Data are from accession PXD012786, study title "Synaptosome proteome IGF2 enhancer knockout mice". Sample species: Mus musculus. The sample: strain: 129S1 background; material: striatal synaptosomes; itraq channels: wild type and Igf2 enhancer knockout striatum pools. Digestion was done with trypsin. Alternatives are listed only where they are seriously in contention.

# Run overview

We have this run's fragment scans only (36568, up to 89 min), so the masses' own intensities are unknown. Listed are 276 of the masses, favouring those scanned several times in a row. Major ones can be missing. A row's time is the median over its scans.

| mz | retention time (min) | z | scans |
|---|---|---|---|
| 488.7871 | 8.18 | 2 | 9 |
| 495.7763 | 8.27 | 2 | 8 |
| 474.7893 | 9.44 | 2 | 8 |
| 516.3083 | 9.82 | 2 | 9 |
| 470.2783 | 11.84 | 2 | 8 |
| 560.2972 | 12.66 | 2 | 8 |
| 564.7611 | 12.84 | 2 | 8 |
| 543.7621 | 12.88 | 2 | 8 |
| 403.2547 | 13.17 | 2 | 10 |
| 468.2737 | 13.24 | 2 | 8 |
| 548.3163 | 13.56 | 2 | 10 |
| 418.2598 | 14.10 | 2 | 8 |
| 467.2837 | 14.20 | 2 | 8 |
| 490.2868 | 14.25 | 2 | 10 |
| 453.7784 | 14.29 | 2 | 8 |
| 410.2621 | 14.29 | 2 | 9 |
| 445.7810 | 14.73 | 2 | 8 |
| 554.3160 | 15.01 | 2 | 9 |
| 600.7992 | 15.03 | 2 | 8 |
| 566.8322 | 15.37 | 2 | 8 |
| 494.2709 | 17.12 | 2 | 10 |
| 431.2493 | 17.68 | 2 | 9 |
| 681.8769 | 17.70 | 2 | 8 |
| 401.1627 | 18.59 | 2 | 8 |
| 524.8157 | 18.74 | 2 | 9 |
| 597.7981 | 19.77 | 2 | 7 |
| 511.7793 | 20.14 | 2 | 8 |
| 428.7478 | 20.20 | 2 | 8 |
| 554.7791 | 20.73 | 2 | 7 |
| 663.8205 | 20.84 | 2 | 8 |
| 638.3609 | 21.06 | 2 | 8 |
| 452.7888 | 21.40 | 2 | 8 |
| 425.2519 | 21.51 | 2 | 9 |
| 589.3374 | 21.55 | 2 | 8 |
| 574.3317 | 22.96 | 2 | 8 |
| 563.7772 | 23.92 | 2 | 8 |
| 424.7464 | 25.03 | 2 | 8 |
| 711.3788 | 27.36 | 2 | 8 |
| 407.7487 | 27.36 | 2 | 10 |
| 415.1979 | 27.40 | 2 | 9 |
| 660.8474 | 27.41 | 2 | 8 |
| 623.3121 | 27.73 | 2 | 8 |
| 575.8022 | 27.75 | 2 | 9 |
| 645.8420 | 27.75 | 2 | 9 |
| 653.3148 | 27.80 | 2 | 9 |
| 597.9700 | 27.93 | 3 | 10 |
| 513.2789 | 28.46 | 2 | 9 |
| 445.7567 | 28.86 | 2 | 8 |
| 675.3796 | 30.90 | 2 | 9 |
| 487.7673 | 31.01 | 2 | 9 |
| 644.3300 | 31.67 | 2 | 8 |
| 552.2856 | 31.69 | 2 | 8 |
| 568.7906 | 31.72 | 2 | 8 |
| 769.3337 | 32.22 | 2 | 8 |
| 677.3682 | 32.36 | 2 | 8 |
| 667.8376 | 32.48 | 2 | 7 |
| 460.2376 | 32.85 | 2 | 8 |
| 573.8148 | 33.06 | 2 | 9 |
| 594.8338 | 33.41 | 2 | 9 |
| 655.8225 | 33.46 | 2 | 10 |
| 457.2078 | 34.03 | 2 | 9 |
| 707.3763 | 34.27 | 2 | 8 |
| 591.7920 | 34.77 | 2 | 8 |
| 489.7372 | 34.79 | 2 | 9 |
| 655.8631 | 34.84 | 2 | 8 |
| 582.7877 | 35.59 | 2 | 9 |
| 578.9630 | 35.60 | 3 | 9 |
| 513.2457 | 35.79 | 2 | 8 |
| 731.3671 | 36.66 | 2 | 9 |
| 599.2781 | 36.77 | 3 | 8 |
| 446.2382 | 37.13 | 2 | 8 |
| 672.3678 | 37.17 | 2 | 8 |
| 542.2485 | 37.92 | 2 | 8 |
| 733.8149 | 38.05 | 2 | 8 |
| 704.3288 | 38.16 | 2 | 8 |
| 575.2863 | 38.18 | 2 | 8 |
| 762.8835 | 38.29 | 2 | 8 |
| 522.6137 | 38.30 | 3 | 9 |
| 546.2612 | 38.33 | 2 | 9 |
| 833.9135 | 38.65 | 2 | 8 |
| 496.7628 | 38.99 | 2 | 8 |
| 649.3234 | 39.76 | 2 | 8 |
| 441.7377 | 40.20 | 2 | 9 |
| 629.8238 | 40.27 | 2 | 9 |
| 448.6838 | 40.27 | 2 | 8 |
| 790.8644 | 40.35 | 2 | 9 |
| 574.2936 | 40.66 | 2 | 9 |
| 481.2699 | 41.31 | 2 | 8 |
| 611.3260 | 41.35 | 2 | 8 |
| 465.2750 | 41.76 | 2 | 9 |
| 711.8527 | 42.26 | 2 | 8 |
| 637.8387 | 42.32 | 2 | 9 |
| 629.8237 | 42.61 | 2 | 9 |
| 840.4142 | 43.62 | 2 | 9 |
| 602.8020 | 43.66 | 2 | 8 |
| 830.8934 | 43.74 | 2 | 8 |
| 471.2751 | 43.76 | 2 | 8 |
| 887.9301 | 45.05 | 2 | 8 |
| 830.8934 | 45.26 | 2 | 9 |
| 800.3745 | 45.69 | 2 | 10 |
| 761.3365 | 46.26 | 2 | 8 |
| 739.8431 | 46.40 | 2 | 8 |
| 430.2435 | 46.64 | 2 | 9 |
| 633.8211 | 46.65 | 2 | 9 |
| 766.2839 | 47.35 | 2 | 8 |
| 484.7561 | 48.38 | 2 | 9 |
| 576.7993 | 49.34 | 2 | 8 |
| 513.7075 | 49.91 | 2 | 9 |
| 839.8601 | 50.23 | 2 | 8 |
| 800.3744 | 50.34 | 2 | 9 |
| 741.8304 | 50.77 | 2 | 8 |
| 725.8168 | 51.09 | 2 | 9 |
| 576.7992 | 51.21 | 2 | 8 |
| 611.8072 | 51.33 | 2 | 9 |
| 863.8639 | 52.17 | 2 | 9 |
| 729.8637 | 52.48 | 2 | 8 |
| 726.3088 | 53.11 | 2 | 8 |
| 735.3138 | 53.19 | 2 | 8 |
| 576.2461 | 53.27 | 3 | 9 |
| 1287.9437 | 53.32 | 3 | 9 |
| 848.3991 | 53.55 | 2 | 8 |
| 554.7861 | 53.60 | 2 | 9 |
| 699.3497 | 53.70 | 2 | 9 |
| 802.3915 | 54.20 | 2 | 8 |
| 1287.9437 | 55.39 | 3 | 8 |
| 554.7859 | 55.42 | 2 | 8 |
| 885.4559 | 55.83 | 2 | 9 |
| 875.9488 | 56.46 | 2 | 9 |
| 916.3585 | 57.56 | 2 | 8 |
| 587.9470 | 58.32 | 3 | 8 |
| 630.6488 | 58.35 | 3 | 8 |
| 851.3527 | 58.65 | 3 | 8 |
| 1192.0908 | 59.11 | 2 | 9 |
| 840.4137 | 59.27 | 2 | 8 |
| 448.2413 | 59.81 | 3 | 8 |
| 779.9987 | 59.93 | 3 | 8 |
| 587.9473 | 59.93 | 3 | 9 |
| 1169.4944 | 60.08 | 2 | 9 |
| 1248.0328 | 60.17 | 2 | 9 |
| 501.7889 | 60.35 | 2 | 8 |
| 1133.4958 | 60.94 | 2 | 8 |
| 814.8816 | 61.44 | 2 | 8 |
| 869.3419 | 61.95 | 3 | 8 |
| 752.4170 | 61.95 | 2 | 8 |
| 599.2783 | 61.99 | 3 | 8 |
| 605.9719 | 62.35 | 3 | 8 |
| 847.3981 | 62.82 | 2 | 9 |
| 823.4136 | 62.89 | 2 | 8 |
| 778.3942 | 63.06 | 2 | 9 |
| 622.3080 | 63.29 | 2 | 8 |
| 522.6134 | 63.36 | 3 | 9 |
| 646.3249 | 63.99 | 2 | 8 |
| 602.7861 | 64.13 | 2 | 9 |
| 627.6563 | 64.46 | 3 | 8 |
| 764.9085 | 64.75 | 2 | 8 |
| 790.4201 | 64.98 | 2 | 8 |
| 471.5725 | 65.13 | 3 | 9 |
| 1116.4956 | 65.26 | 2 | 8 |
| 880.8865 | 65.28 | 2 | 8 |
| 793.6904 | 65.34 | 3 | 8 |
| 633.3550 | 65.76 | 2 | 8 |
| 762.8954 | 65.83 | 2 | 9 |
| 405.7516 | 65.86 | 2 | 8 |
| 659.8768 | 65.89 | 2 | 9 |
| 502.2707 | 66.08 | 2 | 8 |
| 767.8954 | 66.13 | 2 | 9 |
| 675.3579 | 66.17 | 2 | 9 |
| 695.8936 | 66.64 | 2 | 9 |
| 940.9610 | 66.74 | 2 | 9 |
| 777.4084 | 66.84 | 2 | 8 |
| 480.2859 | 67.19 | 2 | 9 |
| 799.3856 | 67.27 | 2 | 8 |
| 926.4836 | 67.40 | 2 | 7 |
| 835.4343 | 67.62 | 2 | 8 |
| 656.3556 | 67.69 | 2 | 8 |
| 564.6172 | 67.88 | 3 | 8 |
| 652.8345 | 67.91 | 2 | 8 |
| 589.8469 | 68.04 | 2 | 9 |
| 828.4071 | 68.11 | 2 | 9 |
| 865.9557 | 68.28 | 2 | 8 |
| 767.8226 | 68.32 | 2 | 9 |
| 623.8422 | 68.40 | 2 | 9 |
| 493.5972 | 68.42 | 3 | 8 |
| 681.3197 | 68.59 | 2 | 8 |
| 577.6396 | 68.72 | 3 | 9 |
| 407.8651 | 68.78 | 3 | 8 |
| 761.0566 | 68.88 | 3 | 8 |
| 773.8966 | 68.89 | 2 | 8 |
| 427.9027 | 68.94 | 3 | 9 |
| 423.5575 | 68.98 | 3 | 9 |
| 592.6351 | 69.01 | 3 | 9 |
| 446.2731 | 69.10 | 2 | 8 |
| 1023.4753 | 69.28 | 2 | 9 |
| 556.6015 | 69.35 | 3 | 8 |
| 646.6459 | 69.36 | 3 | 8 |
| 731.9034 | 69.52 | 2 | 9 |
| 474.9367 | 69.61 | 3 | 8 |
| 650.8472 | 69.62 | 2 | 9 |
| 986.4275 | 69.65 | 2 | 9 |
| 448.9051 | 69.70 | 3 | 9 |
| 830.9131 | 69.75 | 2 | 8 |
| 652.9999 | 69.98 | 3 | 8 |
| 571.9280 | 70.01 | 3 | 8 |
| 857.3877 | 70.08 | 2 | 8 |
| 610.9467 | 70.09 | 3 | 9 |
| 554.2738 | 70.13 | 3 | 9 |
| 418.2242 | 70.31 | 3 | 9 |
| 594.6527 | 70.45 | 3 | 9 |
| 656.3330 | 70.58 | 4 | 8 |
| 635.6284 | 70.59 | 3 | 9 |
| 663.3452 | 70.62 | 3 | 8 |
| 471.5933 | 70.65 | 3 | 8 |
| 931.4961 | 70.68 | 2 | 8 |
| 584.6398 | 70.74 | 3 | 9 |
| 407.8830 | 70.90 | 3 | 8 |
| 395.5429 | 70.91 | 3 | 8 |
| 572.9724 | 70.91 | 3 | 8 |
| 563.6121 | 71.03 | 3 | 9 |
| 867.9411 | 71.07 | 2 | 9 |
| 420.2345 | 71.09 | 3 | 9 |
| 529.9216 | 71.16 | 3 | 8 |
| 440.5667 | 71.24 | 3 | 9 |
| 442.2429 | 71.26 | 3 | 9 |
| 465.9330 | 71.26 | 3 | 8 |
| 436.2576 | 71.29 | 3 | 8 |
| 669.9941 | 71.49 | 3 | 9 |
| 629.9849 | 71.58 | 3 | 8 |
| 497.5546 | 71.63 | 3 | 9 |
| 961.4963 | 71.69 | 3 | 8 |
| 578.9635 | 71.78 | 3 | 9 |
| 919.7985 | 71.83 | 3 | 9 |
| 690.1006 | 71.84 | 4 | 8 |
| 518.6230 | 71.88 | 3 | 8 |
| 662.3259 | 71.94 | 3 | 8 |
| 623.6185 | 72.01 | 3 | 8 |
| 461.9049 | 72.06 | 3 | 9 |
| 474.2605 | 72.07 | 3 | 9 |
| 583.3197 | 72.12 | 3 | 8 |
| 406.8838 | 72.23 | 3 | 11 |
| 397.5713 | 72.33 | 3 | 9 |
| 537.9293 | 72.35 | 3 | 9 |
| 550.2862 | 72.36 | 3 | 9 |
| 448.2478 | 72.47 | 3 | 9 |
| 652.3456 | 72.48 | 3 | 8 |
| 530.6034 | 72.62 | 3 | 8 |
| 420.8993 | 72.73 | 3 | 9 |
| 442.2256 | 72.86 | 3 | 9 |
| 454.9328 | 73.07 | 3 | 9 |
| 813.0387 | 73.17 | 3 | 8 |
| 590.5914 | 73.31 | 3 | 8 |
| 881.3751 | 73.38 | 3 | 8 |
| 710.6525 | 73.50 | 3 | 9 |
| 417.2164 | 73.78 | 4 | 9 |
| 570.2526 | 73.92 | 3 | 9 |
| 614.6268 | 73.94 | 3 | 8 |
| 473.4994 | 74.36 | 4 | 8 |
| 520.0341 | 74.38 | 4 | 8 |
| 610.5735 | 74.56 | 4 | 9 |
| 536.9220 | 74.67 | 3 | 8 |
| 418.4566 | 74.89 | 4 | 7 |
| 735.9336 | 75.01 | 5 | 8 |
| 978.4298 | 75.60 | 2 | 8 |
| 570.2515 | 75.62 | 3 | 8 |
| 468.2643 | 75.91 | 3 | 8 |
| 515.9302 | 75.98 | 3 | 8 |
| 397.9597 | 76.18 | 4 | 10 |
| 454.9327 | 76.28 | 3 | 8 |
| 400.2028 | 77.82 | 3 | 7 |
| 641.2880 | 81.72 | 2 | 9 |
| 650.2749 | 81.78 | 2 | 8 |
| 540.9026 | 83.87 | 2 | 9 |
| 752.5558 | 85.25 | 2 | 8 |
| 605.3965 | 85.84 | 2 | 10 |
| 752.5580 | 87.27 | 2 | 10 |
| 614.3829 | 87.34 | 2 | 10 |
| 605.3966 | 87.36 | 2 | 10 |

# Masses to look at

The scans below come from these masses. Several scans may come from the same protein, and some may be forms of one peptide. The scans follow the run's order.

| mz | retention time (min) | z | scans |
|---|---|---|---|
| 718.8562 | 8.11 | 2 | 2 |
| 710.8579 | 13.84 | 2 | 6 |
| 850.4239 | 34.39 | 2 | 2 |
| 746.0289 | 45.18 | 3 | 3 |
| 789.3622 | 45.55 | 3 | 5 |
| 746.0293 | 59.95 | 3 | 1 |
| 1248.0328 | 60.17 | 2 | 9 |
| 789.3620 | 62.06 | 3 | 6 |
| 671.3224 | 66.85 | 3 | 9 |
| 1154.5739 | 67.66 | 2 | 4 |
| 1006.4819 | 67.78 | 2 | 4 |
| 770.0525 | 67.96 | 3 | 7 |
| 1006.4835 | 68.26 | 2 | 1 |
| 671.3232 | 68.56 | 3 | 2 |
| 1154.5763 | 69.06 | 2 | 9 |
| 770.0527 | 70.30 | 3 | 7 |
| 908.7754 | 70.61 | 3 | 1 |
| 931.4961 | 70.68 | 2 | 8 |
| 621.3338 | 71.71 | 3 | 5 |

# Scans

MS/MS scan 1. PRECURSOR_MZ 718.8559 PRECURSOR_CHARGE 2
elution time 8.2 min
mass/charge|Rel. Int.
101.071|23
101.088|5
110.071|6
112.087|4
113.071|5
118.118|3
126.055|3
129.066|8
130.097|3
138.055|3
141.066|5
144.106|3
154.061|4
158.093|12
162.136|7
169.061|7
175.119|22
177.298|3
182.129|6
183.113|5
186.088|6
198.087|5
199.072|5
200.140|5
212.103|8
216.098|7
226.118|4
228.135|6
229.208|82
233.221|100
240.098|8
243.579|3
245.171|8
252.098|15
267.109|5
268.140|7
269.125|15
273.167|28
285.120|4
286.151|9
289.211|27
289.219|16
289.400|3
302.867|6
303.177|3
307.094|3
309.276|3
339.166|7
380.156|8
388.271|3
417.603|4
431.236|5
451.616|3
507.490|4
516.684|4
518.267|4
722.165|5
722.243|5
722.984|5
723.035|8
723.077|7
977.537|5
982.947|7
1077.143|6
Putative IDs: {"[iTRAQ4plex]-QVQGM[Oxidation]QSSQQR": "strong"}
From: V-type proton ATPase subunit G 2 (Atp6v1g2, Q9WTT4)
Ion assignments: 101.07 = Q immonium; 112.09 = R-NH3 immonium; 158.09 = y(1)-NH3+; 175.12 = y(1)+; 245.17 = a(1)+; 273.17 = b(1)+; 286.15 = y(2)-NH3+; 303.18 = y(2)+; 431.24 = y(3)+; 518.27 = y(4)+

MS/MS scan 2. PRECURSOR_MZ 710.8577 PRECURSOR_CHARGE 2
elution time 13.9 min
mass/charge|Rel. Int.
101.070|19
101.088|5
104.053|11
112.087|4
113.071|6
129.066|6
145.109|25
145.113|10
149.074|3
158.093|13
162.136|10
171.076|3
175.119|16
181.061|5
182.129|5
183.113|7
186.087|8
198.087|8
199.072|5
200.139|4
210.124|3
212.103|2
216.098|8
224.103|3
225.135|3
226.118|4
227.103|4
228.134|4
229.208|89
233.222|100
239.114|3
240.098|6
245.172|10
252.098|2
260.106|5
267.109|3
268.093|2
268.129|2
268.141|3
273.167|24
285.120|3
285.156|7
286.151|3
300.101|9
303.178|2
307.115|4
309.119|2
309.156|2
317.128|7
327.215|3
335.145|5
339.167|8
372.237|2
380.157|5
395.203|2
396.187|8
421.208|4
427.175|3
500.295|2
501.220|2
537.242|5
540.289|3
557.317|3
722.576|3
Compared with scan 1, the neutral mass is about 16.00 Da lighter. Recurring here: scan 1's b(1)+, y(1)+ and y(2)+.
Putative IDs: {"[iTRAQ4plex]-QVQGMQSSQQR": "very strong"}
From: V-type proton ATPase subunit G 2 (Atp6v1g2, Q9WTT4)
Ion assignments: 101.07 = Q immonium; 104.05 = M immonium; 112.09 = R-NH3 immonium; 145.11 = whole tag; 158.09 = y(1)-NH3+; 175.12 = y(1)+; 245.17 = a(1)+; 273.17 = b(1)+; 286.15 = y(2)-NH3+; 303.18 = y(2)+; 372.24 = b(2)+; 500.30 = b(3)+; 540.29 = b(4)-NH3+; 557.32 = b(4)+

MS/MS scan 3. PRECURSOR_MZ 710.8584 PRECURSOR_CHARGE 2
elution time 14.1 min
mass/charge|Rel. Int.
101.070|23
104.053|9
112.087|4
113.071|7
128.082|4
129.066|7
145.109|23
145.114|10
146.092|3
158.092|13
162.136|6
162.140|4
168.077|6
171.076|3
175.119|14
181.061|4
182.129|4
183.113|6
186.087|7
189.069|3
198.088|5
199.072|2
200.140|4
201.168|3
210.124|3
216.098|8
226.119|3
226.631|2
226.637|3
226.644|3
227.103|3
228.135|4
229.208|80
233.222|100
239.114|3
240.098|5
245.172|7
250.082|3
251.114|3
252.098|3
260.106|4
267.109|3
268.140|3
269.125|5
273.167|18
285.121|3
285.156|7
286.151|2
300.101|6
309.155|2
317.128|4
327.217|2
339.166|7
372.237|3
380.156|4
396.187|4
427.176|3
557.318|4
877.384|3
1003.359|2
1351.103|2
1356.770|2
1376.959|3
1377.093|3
The same precursor as scan 2 and at about the same time. The peaks in common include that scan's b(1)+, b(2)+, b(4)+ and y(1)+.
Putative IDs: {"[iTRAQ4plex]-QVQGMQSSQQR": "strong"}
From: V-type proton ATPase subunit G 2 (Atp6v1g2, Q9WTT4)
Ion assignments: 101.07 = Q immonium; 104.05 = M immonium; 112.09 = R-NH3 immonium; 145.11 = whole tag; 158.09 = y(1)-NH3+; 175.12 = y(1)+; 245.17 = a(1)+; 273.17 = b(1)+; 286.15 = y(2)-NH3+; 372.24 = b(2)+; 557.32 = b(4)+

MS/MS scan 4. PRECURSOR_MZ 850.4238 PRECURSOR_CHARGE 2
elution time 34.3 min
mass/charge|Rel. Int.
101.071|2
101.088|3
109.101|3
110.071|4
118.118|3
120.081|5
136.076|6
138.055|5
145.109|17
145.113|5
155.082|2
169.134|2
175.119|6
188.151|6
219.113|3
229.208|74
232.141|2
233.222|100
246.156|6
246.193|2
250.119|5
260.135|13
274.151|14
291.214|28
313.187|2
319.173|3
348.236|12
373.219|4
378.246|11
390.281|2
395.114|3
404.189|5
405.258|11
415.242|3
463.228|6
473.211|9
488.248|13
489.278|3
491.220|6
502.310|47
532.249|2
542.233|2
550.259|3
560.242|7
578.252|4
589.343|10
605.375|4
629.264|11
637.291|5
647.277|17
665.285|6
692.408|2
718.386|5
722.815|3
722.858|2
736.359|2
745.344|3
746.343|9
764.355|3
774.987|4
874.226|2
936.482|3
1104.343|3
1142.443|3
Putative IDs: {"[iTRAQ4plex]-DSGSSSVFAESPGGK[iTRAQ4plex]": "very strong"}
From: SRC kinase signaling inhibitor 1 (Srcin1, Q9QWI6)
Ion assignments: 120.08 = F immonium; 145.11 = whole tag; 232.14 = a(1)+; 260.14 = b(1)+; 291.21 = y(1)+; 319.17 = a(2)+; 348.24 = y(2)+; 404.19 = b(3)+; 405.26 = y(3)+; 463.23 = a(4)+; 473.21 = b(4)-H2O+; 491.22 = b(4)+; 502.31 = y(4)+; 550.26 = a(5)+; 560.24 = b(5)-H2O+; 578.25 = b(5)+; 589.34 = y(5)+; 637.29 = a(6)+; 647.28 = b(6)-H2O+; 665.29 = b(6)+; 718.39 = y(6)+; 736.36 = a(7)+; 746.34 = b(7)-H2O+; 764.36 = b(7)+; 936.48 = y(8)+
Another precursor seems to contribute: [iTRAQ4plex]-EVDEQM[Oxidation]LSVQSK[iTRAQ4plex], 2+, precursor 848.94. Ions: 373.22 = b(2)+; 378.25 = y(2)+; 488.25 = b(3)+; 605.38 = y(4)+; 692.41 = y(5)+; 745.34 = b(5)+

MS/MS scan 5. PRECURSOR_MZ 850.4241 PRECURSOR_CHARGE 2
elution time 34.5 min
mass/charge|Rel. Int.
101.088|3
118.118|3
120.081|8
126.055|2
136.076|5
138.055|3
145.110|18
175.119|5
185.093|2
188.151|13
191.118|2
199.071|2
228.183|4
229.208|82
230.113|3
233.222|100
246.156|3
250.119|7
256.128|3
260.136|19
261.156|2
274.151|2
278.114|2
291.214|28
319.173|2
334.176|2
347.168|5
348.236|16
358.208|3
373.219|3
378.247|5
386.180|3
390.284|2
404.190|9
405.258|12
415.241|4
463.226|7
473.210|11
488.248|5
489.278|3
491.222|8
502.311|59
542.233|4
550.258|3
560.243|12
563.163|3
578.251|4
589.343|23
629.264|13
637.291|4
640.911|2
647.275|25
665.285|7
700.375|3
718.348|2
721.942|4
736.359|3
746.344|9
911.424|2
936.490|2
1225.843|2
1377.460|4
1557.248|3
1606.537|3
The same precursor as scan 4 and at about the same time. Recurring here: that scan's b(5)+, b(6)+, y(1)+, y(2)+, y(3)+, y(4)+, y(5)+ and y(8)+.
Putative IDs: {"[iTRAQ4plex]-DSGSSSVFAESPGGK[iTRAQ4plex]": "very strong"}
From: SRC kinase signaling inhibitor 1 (Srcin1, Q9QWI6)
Ion assignments: 120.08 = F immonium; 145.11 = whole tag; 185.09 = int SP; 260.14 = b(1)+; 291.21 = y(1)+; 319.17 = a(2)+; 334.18 = int SVF; 347.17 = b(2)+; 348.24 = y(2)+; 386.18 = b(3)-H2O+; 404.19 = b(3)+; 405.26 = y(3)+; 463.23 = a(4)+; 473.21 = b(4)-H2O+; 491.22 = b(4)+; 502.31 = y(4)+; 550.26 = a(5)+; 560.24 = b(5)-H2O+; 578.25 = b(5)+; 589.34 = y(5)+; 637.29 = a(6)+; 647.28 = b(6)-H2O+; 665.29 = b(6)+; 700.38 = y(6)-H2O+; 746.34 = b(7)-H2O+; 911.42 = b(8)+; 936.49 = y(8)+

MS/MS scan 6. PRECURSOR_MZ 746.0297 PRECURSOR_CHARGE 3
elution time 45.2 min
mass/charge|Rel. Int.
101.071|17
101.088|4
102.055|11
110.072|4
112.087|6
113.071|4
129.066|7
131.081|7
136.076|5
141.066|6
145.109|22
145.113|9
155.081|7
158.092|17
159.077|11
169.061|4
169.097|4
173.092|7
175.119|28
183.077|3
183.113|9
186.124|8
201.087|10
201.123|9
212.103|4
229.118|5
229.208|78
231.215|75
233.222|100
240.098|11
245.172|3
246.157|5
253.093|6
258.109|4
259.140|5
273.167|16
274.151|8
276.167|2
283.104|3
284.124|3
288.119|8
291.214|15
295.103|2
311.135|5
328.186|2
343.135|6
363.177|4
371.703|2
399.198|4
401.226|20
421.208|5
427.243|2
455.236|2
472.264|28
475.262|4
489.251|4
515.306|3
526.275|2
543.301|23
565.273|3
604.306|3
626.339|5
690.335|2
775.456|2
Putative IDs: {"[iTRAQ4plex]-QQAAM[Oxidation]GSQGNLSAEVEQATR": "strong"}
From: V-type proton ATPase subunit G 2 (Atp6v1g2, Q9WTT4)
Ion assignments: 101.07 = Q immonium; 102.06 = E immonium; 112.09 = R-NH3 immonium; 145.11 = whole tag; 158.09 = y(1)-NH3+; 175.12 = y(1)+; 245.17 = a(1)+; 259.14 = y(2)-NH3+; 273.17 = b(1)+; 276.17 = y(2)+; 288.12 = int SAE; 401.23 = b(2)+; 455.24 = b(3)-NH3+; 472.26 = b(3)+; 475.26 = y(4)+; 515.31 = a(4)+; 526.28 = b(4)-NH3+; 543.30 = b(4)+; 604.31 = y(5)+; 626.34 = b(5)-CH4SO+; 690.34 = b(5)+

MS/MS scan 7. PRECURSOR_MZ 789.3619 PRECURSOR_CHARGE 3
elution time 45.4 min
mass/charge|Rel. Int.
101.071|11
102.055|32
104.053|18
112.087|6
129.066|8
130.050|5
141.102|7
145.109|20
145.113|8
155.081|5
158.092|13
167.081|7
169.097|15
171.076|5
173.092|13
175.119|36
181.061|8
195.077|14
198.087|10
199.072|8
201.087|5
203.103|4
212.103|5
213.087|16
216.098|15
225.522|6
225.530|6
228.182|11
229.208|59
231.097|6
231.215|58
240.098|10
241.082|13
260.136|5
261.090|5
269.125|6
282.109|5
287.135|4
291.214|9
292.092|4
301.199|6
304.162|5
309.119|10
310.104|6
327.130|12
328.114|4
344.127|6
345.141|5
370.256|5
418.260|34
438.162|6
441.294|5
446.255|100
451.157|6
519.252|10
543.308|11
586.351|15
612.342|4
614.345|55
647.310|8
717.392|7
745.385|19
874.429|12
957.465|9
Putative IDs: {"[Acetyl]-MK[iTRAQ4plex]PAMETAAEENTEQSQER": "very strong"}
From: Neuronal membrane glycoprotein M6-b (Gpm6b, P35803)
Ion assignments: 101.07 = Q immonium; 102.06 = E immonium; 104.05 = M immonium; 112.09 = R-NH3 immonium; 145.11 = whole tag; 158.09 = y(1)-NH3+; 175.12 = y(1)+; 287.14 = y(2)-NH3+; 304.16 = y(2)+; 327.13 = int ENT-H2O; 345.14 = int ENT; 418.26 = a(2)+; 441.29 = int K[iTRAQ4plex]PA; 446.26 = b(2)+; 519.25 = y(4)+; 543.31 = b(3)+; 586.35 = a(4)+; 614.35 = b(4)+; 647.31 = y(5)+; 717.39 = a(5)+; 745.39 = b(5)+; 874.43 = b(6)+; 957.47 = b(7)-H2O+

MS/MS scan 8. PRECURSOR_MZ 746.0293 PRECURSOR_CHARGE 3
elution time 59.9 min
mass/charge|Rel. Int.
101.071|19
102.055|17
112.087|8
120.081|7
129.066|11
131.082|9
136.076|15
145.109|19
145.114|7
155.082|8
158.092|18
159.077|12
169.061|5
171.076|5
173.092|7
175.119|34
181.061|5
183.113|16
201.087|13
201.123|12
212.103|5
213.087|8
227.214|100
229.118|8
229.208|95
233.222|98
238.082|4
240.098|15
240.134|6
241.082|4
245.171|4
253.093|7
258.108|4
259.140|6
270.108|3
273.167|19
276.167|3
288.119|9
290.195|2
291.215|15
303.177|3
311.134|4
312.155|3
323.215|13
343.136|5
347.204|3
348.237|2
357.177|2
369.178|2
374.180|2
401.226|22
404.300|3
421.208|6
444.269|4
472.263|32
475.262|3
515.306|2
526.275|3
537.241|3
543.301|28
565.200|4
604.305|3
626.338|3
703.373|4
Same precursor as scan 6, but 15 min later. Recurring here: scan 6's b(1)+, b(2)+, b(3)+, b(4)+, y(1)+, y(2)+, y(4)+ and y(5)+.
Putative IDs: {"[iTRAQ4plex]-QQAAM[Oxidation]GSQGNLSAEVEQATR": "very strong"}
From: V-type proton ATPase subunit G 2 (Atp6v1g2, Q9WTT4)
Ion assignments: 101.07 = Q immonium; 102.06 = E immonium; 112.09 = R-NH3 immonium; 145.11 = whole tag; 158.09 = y(1)-NH3+; 175.12 = y(1)+; 245.17 = a(1)+; 259.14 = y(2)-NH3+; 270.11 = int SAE-H2O; 273.17 = b(1)+; 276.17 = y(2)+; 288.12 = int SAE; 347.20 = y(3)+; 357.18 = int VEQ; 401.23 = b(2)+; 444.27 = a(3)+; 472.26 = b(3)+; 475.26 = y(4)+; 515.31 = a(4)+; 526.28 = b(4)-NH3+; 543.30 = b(4)+; 604.31 = y(5)+; 626.34 = b(5)-CH4SO+; 703.37 = y(6)+

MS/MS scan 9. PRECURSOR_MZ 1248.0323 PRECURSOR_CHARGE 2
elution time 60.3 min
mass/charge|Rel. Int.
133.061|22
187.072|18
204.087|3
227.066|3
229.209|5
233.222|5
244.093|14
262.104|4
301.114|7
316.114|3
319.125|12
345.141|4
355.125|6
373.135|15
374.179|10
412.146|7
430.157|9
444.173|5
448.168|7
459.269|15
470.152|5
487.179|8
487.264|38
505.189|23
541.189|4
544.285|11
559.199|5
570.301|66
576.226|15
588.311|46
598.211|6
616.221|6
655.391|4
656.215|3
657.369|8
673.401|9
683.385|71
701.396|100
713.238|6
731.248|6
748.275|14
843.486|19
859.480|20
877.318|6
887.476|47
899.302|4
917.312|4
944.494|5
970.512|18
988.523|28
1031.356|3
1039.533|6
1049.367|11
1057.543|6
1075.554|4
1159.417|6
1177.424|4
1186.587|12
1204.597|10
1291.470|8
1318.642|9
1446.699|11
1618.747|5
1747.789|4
Putative IDs: {"[iTRAQ4plex]-DNLTLWTSENQGDEGDAGEGEN": "very strong"}
From: 14-3-3 protein beta/alpha (Ywhab, Q9CQV8)
Ion assignments: 133.06 = y(1)+; 187.07 = int EG; 244.09 = y(2)-H2O+; 262.10 = y(2)+; 301.11 = y(3)-H2O+; 316.11 = int EGE; 319.13 = y(3)+; 373.14 = int EGDA; 374.18 = b(2)+; 430.16 = y(4)-H2O+; 448.17 = y(4)+; 459.27 = a(3)+; 487.18 = y(5)-H2O+; 487.26 = b(3)+; 505.19 = y(5)+; 559.20 = y(6)-NH3+; 570.30 = b(4)-H2O+; 576.23 = y(6)+; 588.31 = b(4)+; 673.40 = a(5)+; 683.39 = b(5)-H2O+; 701.40 = b(5)+; 731.25 = y(8)-NH3+; 748.28 = y(8)+; 859.48 = a(6)+; 877.32 = y(9)+; 887.48 = b(6)+; 970.51 = b(7)-H2O+; 988.52 = b(7)+; 1031.36 = y(11)-H2O+; 1049.37 = y(11)+; 1057.54 = b(8)-H2O+; 1075.55 = b(8)+; 1159.42 = y(12)-H2O+; 1177.42 = y(12)+; 1186.59 = b(9)-H2O+; 1204.60 = b(9)+; 1291.47 = y(13)+; 1318.64 = b(10)+; 1446.70 = b(11)+; 1618.75 = b(13)+; 1747.79 = b(14)+

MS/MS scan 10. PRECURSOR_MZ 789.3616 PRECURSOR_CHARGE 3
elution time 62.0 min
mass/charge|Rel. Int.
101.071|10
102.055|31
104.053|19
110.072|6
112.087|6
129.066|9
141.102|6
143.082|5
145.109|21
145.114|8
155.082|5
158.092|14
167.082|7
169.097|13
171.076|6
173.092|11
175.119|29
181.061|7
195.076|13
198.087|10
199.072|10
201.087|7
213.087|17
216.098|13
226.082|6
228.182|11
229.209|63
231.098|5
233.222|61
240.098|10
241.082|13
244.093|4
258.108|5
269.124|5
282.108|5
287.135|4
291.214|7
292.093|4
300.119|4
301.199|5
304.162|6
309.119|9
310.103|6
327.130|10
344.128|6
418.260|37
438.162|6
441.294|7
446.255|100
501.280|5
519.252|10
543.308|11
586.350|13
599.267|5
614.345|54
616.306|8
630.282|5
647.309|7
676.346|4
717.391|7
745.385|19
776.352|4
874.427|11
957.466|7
Same precursor as scan 7, but 17 min later. Shared peaks include scan 7's b(3)+, b(4)+, b(5)+, b(6)+, y(1)+, y(2)+, y(4)+ and y(5)+.
Putative IDs: {"[Acetyl]-MK[iTRAQ4plex]PAMETAAEENTEQSQER": "very strong"}
From: Neuronal membrane glycoprotein M6-b (Gpm6b, P35803)
Ion assignments: 101.07 = Q immonium; 102.06 = E immonium; 104.05 = M immonium; 112.09 = R-NH3 immonium; 145.11 = whole tag; 158.09 = y(1)-NH3+; 175.12 = y(1)+; 287.14 = y(2)-NH3+; 304.16 = y(2)+; 418.26 = a(2)+; 441.29 = int K[iTRAQ4plex]PA; 446.26 = b(2)+; 519.25 = y(4)+; 543.31 = b(3)+; 586.35 = a(4)+; 614.35 = b(4)+; 630.28 = y(5)-NH3+; 647.31 = y(5)+; 717.39 = a(5)+; 745.39 = b(5)+; 776.35 = y(6)+; 874.43 = b(6)+; 957.47 = b(7)-H2O+

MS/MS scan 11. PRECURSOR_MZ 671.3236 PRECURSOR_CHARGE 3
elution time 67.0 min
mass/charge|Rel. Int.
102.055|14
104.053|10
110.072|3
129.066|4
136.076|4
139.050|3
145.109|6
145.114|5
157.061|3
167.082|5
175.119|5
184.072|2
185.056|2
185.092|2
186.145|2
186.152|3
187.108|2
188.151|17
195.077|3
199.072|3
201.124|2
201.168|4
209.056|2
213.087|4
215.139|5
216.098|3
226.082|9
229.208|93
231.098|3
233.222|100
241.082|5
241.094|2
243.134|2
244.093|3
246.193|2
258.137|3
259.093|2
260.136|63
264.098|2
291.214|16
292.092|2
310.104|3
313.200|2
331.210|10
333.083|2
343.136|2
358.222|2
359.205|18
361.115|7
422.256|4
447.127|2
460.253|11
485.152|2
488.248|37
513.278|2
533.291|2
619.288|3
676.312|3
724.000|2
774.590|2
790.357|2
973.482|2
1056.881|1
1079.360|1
Putative IDs: {"[iTRAQ4plex]-DVEMGNSVIEENEMK[iTRAQ4plex]": "very strong"}
From: Excitatory amino acid transporter 1 (Slc1a3, P56564)
Ion assignments: 102.06 = E immonium; 104.05 = M immonium; 145.11 = whole tag; 260.14 = b(1)+; 291.21 = y(1)+; 331.21 = a(2)+; 359.21 = b(2)+; 422.26 = y(2)+; 460.25 = a(3)+; 488.25 = b(3)+; 533.29 = y(3)-H2O+; 619.29 = b(4)+; 676.31 = b(5)+; 790.36 = b(6)+

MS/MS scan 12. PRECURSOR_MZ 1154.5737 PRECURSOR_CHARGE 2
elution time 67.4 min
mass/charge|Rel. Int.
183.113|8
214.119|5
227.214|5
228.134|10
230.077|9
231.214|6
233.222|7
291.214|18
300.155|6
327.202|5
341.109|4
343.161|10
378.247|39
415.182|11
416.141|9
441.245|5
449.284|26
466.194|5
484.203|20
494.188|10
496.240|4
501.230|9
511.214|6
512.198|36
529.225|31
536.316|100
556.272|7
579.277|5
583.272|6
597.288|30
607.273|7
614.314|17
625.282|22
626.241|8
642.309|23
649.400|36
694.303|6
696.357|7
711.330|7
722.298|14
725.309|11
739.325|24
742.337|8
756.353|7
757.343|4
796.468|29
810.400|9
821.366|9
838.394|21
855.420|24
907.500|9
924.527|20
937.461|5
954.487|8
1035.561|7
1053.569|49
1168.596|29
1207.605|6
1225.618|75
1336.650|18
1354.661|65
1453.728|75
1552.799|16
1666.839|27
Putative IDs: no confident match

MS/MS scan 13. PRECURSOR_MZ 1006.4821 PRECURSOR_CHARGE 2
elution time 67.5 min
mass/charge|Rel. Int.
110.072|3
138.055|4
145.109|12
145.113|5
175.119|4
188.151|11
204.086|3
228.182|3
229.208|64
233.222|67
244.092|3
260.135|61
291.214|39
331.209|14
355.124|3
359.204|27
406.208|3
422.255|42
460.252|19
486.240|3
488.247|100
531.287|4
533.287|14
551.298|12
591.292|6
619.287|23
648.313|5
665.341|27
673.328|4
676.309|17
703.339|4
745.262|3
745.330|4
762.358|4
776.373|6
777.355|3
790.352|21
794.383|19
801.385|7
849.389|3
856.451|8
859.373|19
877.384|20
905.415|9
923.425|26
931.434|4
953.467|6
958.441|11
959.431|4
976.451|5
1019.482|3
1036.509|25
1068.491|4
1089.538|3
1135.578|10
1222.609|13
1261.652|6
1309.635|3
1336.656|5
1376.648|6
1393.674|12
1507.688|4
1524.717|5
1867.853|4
The same neutral mass as scan 11, at another charge and at about the same time. Shared peaks include that scan's b(1)+, b(2)+, b(3)+, b(4)+, b(5)+, b(6)+, y(1)+ and y(2)+.
Putative IDs: {"[iTRAQ4plex]-DVEMGNSVIEENEMK[iTRAQ4plex]": "very strong"}
From: Excitatory amino acid transporter 1 (Slc1a3, P56564)
Ion assignments: 145.11 = whole tag; 244.09 = int EN; 260.14 = b(1)+; 291.21 = y(1)+; 331.21 = a(2)+; 359.20 = b(2)+; 422.26 = y(2)+; 460.25 = a(3)+; 488.25 = b(3)+; 533.29 = y(3)-H2O+; 551.30 = y(3)+; 591.29 = a(4)+; 619.29 = b(4)+; 648.31 = y(4)-NH3+; 665.34 = y(4)+; 676.31 = b(5)+; 762.36 = a(6)+; 776.37 = y(5)-H2O+; 777.36 = y(5)-NH3+; 790.35 = b(6)+; 794.38 = y(5)+; 849.39 = a(7)+; 859.37 = b(7)-H2O+; 877.38 = b(7)+; 905.42 = y(6)-H2O+; 923.43 = y(6)+; 958.44 = b(8)-H2O+; 959.43 = b(8)-NH3+; 976.45 = b(8)+; 1019.48 = y(7)-NH3+; 1036.51 = y(7)+; 1089.54 = b(9)+; 1135.58 = y(8)+; 1222.61 = y(9)+; 1336.66 = y(10)+; 1376.65 = y(11)-NH3+; 1393.67 = y(11)+; 1507.69 = y(12)-NH3+; 1524.72 = y(12)+

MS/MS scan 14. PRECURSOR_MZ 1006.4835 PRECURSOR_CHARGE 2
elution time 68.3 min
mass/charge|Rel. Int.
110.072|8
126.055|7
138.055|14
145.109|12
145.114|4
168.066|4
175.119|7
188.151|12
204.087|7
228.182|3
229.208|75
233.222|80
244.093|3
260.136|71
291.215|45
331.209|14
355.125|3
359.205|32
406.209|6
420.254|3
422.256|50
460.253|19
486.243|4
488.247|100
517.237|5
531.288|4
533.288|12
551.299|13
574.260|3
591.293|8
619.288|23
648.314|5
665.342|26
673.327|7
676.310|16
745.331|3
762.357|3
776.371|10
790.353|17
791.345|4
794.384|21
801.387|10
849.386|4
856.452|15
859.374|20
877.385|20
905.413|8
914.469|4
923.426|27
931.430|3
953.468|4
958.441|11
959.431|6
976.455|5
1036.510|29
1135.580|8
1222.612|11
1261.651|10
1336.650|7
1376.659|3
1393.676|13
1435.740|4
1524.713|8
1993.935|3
The same precursor as scan 13. The peaks in common include scan 13's y(5)+, y(6)+, y(7)+, y(8)+, y(9)+, y(10)+, y(11)+ and y(12)+.
Putative IDs: {"[iTRAQ4plex]-DVEMGNSVIEENEMK[iTRAQ4plex]": "very strong"}
From: Excitatory amino acid transporter 1 (Slc1a3, P56564)
Ion assignments: 145.11 = whole tag; 244.09 = int EN; 260.14 = b(1)+; 291.22 = y(1)+; 331.21 = a(2)+; 359.21 = b(2)+; 422.26 = y(2)+; 460.25 = a(3)+; 488.25 = b(3)+; 533.29 = y(3)-H2O+; 551.30 = y(3)+; 591.29 = a(4)+; 619.29 = b(4)+; 648.31 = y(4)-NH3+; 665.34 = y(4)+; 676.31 = b(5)+; 762.36 = a(6)+; 776.37 = y(5)-H2O+; 790.35 = b(6)+; 794.38 = y(5)+; 849.39 = a(7)+; 859.37 = b(7)-H2O+; 877.39 = b(7)+; 905.41 = y(6)-H2O+; 923.43 = y(6)+; 958.44 = b(8)-H2O+; 959.43 = b(8)-NH3+; 976.46 = b(8)+; 1036.51 = y(7)+; 1135.58 = y(8)+; 1222.61 = y(9)+; 1336.65 = y(10)+; 1376.66 = y(11)-NH3+; 1393.68 = y(11)+; 1524.71 = y(12)+

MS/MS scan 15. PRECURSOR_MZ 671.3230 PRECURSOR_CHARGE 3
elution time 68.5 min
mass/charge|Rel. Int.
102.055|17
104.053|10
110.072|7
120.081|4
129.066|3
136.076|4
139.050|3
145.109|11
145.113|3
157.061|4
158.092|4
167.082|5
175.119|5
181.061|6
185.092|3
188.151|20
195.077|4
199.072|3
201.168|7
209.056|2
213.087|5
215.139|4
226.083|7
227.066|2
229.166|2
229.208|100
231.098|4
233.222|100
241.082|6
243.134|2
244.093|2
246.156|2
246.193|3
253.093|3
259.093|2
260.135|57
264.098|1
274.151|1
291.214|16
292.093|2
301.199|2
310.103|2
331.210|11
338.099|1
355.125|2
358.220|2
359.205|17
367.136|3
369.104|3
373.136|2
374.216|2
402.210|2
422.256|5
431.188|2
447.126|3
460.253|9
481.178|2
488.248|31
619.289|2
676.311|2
Same precursor as scan 11. Shared peaks include that scan's b(1)+, b(2)+, b(3)+, b(4)+, b(5)+, y(1)+ and y(2)+.
Putative IDs: {"[iTRAQ4plex]-DVEMGNSVIEENEMK[iTRAQ4plex]": "very strong"}
From: Excitatory amino acid transporter 1 (Slc1a3, P56564)
Ion assignments: 102.06 = E immonium; 104.05 = M immonium; 145.11 = whole tag; 260.14 = b(1)+; 291.21 = y(1)+; 331.21 = a(2)+; 355.13 = int EEN-H2O; 359.21 = b(2)+; 373.14 = int EEN; 422.26 = y(2)+; 460.25 = a(3)+; 488.25 = b(3)+; 619.29 = b(4)+; 676.31 = b(5)+

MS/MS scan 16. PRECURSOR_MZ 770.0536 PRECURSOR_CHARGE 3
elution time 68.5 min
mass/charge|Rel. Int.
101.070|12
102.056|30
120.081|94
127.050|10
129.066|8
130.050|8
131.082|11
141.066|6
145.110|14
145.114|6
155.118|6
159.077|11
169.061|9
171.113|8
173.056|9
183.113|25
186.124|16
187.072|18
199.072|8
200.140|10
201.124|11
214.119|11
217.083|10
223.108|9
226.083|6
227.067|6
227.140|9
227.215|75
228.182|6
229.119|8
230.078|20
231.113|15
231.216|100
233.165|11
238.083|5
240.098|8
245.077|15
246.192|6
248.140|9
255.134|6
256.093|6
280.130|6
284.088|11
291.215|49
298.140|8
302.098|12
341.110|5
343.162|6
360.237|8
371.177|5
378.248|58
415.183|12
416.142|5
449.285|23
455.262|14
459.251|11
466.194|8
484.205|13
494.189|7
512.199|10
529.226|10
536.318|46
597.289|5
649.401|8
Putative IDs: {"QVDEGMWPPPNNLLNQSPK[iTRAQ4plex]": "very weak", "[iTRAQ4plex]-DTMK[iTRAQ4plex]NSTVMTQTSESSK[iTRAQ4plex] selected as M+1": "very weak"}
From: SRC kinase signaling inhibitor 1 (Srcin1, Q9QWI6), if the peptide is right
Ion assignments under the best match: 101.07 = a(1)+; 102.06 = E immonium; 145.11 = whole tag; 186.12 = y(2)-NH3++; 200.14 = a(2)+; 291.22 = y(1)+; 343.16 = b(3)+; 512.20 = b(5)-NH3+; 529.23 = b(5)+

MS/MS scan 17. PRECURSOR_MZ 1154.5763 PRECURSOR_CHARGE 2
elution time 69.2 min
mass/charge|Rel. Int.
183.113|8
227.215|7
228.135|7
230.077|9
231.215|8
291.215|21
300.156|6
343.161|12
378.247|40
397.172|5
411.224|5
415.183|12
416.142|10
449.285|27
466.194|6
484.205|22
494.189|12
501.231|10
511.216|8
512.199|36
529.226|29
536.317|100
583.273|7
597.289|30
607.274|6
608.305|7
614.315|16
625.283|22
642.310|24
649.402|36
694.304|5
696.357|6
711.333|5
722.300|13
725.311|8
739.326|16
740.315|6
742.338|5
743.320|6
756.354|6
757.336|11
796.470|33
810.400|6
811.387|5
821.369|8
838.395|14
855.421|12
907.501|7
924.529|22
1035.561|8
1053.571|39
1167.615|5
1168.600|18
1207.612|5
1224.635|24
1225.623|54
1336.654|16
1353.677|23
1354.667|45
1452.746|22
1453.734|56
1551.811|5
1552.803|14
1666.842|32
Putative IDs: no confident match

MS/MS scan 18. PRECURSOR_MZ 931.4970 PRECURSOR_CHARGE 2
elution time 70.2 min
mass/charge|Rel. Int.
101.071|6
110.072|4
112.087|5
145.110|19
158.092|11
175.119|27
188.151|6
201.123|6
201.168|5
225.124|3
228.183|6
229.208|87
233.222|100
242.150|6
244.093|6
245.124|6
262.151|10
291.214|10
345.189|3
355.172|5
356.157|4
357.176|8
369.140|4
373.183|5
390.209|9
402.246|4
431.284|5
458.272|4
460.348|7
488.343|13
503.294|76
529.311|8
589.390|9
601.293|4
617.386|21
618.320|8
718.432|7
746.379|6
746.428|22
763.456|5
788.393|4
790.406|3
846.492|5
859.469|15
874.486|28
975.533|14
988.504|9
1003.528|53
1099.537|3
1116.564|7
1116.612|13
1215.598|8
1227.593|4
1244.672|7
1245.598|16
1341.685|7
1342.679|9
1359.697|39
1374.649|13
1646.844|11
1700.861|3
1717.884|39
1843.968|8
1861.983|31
Putative IDs: {"[iTRAQ4plex]-AK[iTRAQ4plex]EEQELQDIQSR": "very strong"}
From: Neuronal membrane glycoprotein M6-b (Gpm6b, P35803)
Ion assignments: 101.07 = Q immonium; 112.09 = R-NH3 immonium; 145.11 = whole tag; 158.09 = y(1)-NH3+; 175.12 = y(1)+; 188.15 = a(1)+; 242.15 = int LQ; 244.09 = int QD; 245.12 = y(2)-NH3+; 262.15 = y(2)+; 357.18 = int LQD; 373.18 = y(3)-NH3+; 390.21 = y(3)+; 402.25 = int K[iTRAQ4plex]E; 460.35 = a(2)+; 488.34 = b(2)+; 503.29 = y(4)+; 589.39 = a(3)+; 601.29 = y(5)-NH3+; 617.39 = b(3)+; 618.32 = y(5)+; 718.43 = a(4)+; 746.38 = y(6)+; 746.43 = b(4)+; 846.49 = a(5)+; 859.47 = y(7)+; 874.49 = b(5)+; 975.53 = a(6)+; 988.50 = y(8)+; 1003.53 = b(6)+; 1099.54 = y(9)-NH3+; 1116.56 = y(9)+; 1116.61 = b(7)+; 1227.59 = y(10)-H2O+; 1244.67 = b(8)+; 1245.60 = y(10)+; 1341.69 = b(9)-H2O+; 1342.68 = b(9)-NH3+; 1359.70 = b(9)+; 1374.65 = y(11)+; 1646.84 = y(12)+; 1861.98 = p+

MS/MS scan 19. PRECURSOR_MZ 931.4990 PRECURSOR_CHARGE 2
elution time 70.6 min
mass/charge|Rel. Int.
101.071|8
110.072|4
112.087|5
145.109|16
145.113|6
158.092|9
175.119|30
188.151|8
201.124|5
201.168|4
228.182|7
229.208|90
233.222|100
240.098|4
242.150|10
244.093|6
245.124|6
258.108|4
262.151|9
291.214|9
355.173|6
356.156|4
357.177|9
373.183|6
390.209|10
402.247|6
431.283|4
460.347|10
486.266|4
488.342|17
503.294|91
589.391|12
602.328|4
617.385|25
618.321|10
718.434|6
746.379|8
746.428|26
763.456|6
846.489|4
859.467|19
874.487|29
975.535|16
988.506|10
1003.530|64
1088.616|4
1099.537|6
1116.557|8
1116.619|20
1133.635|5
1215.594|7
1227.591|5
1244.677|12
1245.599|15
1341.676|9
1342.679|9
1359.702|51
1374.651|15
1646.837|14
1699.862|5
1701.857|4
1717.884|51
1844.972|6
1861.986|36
Same precursor as scan 18 and at about the same time. Shared peaks include that scan's y(5)+, y(6)+, y(7)+, y(8)+, y(9)+, y(10)+, y(11)+ and y(12)+.
Putative IDs: {"[iTRAQ4plex]-AK[iTRAQ4plex]EEQELQDIQSR": "very strong"}
From: Neuronal membrane glycoprotein M6-b (Gpm6b, P35803)
Ion assignments: 101.07 = Q immonium; 112.09 = R-NH3 immonium; 145.11 = whole tag; 158.09 = y(1)-NH3+; 175.12 = y(1)+; 188.15 = a(1)+; 240.10 = int EQ-H2O; 242.15 = int LQ; 244.09 = int QD; 245.12 = y(2)-NH3+; 258.11 = int EQ; 262.15 = y(2)+; 357.18 = int LQD; 373.18 = y(3)-NH3+; 390.21 = y(3)+; 402.25 = int K[iTRAQ4plex]E; 460.35 = a(2)+; 486.27 = y(4)-NH3+; 488.34 = b(2)+; 503.29 = y(4)+; 589.39 = a(3)+; 617.39 = b(3)+; 618.32 = y(5)+; 718.43 = a(4)+; 746.38 = y(6)+; 746.43 = b(4)+; 846.49 = a(5)+; 859.47 = y(7)+; 874.49 = b(5)+; 975.54 = a(6)+; 988.51 = y(8)+; 1003.53 = b(6)+; 1088.62 = a(7)+; 1099.54 = y(9)-NH3+; 1116.56 = y(9)+; 1116.62 = b(7)+; 1227.59 = y(10)-H2O+; 1244.68 = b(8)+; 1245.60 = y(10)+; 1342.68 = b(9)-NH3+; 1359.70 = b(9)+; 1374.65 = y(11)+; 1646.84 = y(12)+; 1861.99 = p+

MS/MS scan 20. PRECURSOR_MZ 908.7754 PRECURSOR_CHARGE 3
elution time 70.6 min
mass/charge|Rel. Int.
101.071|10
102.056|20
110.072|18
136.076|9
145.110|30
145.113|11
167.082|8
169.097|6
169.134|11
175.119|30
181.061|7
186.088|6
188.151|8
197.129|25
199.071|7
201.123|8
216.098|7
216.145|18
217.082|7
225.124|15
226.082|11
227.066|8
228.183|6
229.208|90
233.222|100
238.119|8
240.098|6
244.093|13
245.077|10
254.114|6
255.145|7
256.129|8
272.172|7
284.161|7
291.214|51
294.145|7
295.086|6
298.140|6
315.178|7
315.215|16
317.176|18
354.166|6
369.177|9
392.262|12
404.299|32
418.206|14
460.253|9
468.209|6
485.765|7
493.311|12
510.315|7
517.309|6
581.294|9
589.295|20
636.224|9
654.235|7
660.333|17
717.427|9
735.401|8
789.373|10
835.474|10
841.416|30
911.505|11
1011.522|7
Putative IDs: {"[iTRAQ4plex]-AVPVSPSAVEEDEDEDGHTVVATAR": "strong"}
From: Tight junction protein 1 (Tjp1, P39447)
Ion assignments: 102.06 = E immonium; 110.07 = H immonium; 145.11 = whole tag; 175.12 = y(1)+; 188.15 = a(1)+; 216.15 = b(1)+; 315.22 = b(2)+; 517.31 = y(5)+; 717.43 = y(7)+; 835.47 = b(8)-H2O+; 911.51 = y(9)+

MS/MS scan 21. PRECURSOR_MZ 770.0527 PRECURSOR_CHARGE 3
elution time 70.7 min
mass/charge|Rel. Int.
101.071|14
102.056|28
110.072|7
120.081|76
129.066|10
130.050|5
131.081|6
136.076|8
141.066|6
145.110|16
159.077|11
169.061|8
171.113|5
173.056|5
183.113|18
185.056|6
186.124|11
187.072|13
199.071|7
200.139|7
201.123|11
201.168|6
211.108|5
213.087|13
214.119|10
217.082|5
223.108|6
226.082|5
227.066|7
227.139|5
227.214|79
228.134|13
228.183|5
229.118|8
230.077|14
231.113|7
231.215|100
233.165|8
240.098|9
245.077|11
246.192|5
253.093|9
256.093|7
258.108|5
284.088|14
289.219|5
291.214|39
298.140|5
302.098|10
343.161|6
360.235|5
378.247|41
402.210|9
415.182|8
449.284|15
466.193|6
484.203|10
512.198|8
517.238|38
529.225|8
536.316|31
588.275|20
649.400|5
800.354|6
Putative IDs: {"QVDEGMWPPPNNLLNQSPK[iTRAQ4plex]": "very weak"}
From: SRC kinase signaling inhibitor 1 (Srcin1, Q9QWI6), if the peptide is right
Ion assignments: 101.07 = a(1)+; 102.06 = E immonium; 145.11 = whole tag; 186.12 = y(2)-NH3++; 200.14 = a(2)+; 211.11 = b(2)-NH3+; 228.13 = b(2)+; 291.21 = y(1)+; 343.16 = b(3)+; 512.20 = b(5)-NH3+; 529.23 = b(5)+

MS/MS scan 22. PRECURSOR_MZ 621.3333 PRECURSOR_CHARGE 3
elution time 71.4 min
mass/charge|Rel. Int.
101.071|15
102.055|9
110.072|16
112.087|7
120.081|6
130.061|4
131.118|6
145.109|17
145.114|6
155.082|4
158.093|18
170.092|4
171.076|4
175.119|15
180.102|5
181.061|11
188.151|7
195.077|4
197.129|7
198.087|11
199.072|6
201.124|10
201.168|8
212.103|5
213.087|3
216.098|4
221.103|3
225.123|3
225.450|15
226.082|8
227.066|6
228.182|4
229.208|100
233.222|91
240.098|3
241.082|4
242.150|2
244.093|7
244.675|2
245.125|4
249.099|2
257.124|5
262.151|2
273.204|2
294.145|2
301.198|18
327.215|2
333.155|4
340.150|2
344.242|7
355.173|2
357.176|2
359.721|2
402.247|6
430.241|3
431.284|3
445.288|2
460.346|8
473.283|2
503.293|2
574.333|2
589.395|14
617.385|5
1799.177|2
The same neutral mass as scan 18, at another charge. The peaks in common include that scan's b(3)+, y(1)+, y(2)+ and y(4)+.
Putative IDs: {"[iTRAQ4plex]-AK[iTRAQ4plex]EEQELQDIQSR": "strong"}
From: Neuronal membrane glycoprotein M6-b (Gpm6b, P35803)
Ion assignments: 101.07 = Q immonium; 102.06 = E immonium; 112.09 = R-NH3 immonium; 145.11 = whole tag; 158.09 = y(1)-NH3+; 175.12 = y(1)+; 188.15 = a(1)+; 244.68 = b(2)++; 245.13 = y(2)-NH3+; 262.15 = y(2)+; 460.35 = a(2)+; 503.29 = y(4)+; 589.40 = a(3)+; 617.39 = b(3)+

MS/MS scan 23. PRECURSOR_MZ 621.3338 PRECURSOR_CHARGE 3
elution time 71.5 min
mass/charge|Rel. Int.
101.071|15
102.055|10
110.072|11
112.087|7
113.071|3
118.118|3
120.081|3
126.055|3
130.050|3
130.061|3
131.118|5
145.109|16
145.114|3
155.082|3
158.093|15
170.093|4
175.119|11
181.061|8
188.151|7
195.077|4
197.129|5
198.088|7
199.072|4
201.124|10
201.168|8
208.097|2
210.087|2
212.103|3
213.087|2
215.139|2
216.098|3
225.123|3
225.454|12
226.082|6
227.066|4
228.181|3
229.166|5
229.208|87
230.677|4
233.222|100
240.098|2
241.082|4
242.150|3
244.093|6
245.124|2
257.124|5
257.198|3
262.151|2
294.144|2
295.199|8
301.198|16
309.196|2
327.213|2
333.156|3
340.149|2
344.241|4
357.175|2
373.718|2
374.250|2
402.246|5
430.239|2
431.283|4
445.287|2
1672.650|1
Putative IDs: {"[iTRAQ4plex]-AK[iTRAQ4plex]EEQELQDIQSR": "strong"}
From: Neuronal membrane glycoprotein M6-b (Gpm6b, P35803)
Ion assignments: 101.07 = Q immonium; 102.06 = E immonium; 112.09 = R-NH3 immonium; 145.11 = whole tag; 158.09 = y(1)-NH3+; 175.12 = y(1)+; 188.15 = a(1)+; 245.12 = y(2)-NH3+; 262.15 = y(2)+; 309.20 = b(3)++; 373.72 = b(4)++; 430.24 = y(7)++

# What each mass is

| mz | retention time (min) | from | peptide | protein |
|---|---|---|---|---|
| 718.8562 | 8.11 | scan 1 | [iTRAQ4plex]-QVQGM[Oxidation]QSSQQR | Atp6v1g2 |
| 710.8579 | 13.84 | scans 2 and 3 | [iTRAQ4plex]-QVQGMQSSQQR | Atp6v1g2 |
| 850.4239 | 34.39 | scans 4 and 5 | [iTRAQ4plex]-DSGSSSVFAESPGGK[iTRAQ4plex] | Srcin1 |
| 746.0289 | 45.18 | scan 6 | [iTRAQ4plex]-QQAAM[Oxidation]GSQGNLSAEVEQATR | Atp6v1g2 |
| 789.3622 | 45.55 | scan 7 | [Acetyl]-MK[iTRAQ4plex]PAMETAAEENTEQSQER | Gpm6b |
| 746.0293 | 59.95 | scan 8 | [iTRAQ4plex]-QQAAM[Oxidation]GSQGNLSAEVEQATR | Atp6v1g2 |
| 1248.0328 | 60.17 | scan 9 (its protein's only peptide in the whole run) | [iTRAQ4plex]-DNLTLWTSENQGDEGDAGEGEN | Ywhab (rests on one peptide) |
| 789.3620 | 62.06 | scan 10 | [Acetyl]-MK[iTRAQ4plex]PAMETAAEENTEQSQER | Gpm6b |
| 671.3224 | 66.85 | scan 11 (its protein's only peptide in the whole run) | [iTRAQ4plex]-DVEMGNSVIEENEMK[iTRAQ4plex] | Slc1a3 (rests on one peptide) |
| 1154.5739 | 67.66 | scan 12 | no label | - |
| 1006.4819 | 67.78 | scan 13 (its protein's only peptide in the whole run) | [iTRAQ4plex]-DVEMGNSVIEENEMK[iTRAQ4plex] | Slc1a3 (rests on one peptide) |
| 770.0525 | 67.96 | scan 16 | QVDEGMWPPPNNLLNQSPK[iTRAQ4plex] (only a guess) | Srcin1, if the peptide is right |
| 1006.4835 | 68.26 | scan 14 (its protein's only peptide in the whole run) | [iTRAQ4plex]-DVEMGNSVIEENEMK[iTRAQ4plex] | Slc1a3 (rests on one peptide) |
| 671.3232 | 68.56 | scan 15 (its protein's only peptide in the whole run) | [iTRAQ4plex]-DVEMGNSVIEENEMK[iTRAQ4plex] | Slc1a3 (rests on one peptide) |
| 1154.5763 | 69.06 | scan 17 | no label | - |
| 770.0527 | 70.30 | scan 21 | QVDEGMWPPPNNLLNQSPK[iTRAQ4plex] (only a guess) | Srcin1, if the peptide is right |
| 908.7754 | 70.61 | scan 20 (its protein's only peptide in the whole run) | [iTRAQ4plex]-AVPVSPSAVEEDEDEDGHTVVATAR | Tjp1 (rests on one peptide) |
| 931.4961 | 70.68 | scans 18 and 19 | [iTRAQ4plex]-AK[iTRAQ4plex]EEQELQDIQSR | Gpm6b |
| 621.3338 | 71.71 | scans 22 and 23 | [iTRAQ4plex]-AK[iTRAQ4plex]EEQELQDIQSR | Gpm6b |

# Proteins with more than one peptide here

- Scans 1, 2, 3, 6 and 8: 2 peptides of V-type proton ATPase subunit G 2 (Atp6v1g2, Q9WTT4). These scans cover residues 59-78 and 80-90 of its 118 residues.
- Scans 7, 10, 18, 19, 22 and 23: 2 peptides of Neuronal membrane glycoprotein M6-b (Gpm6b, P35803). These scans cover residues 1-19 and 307-319 of its 328 residues.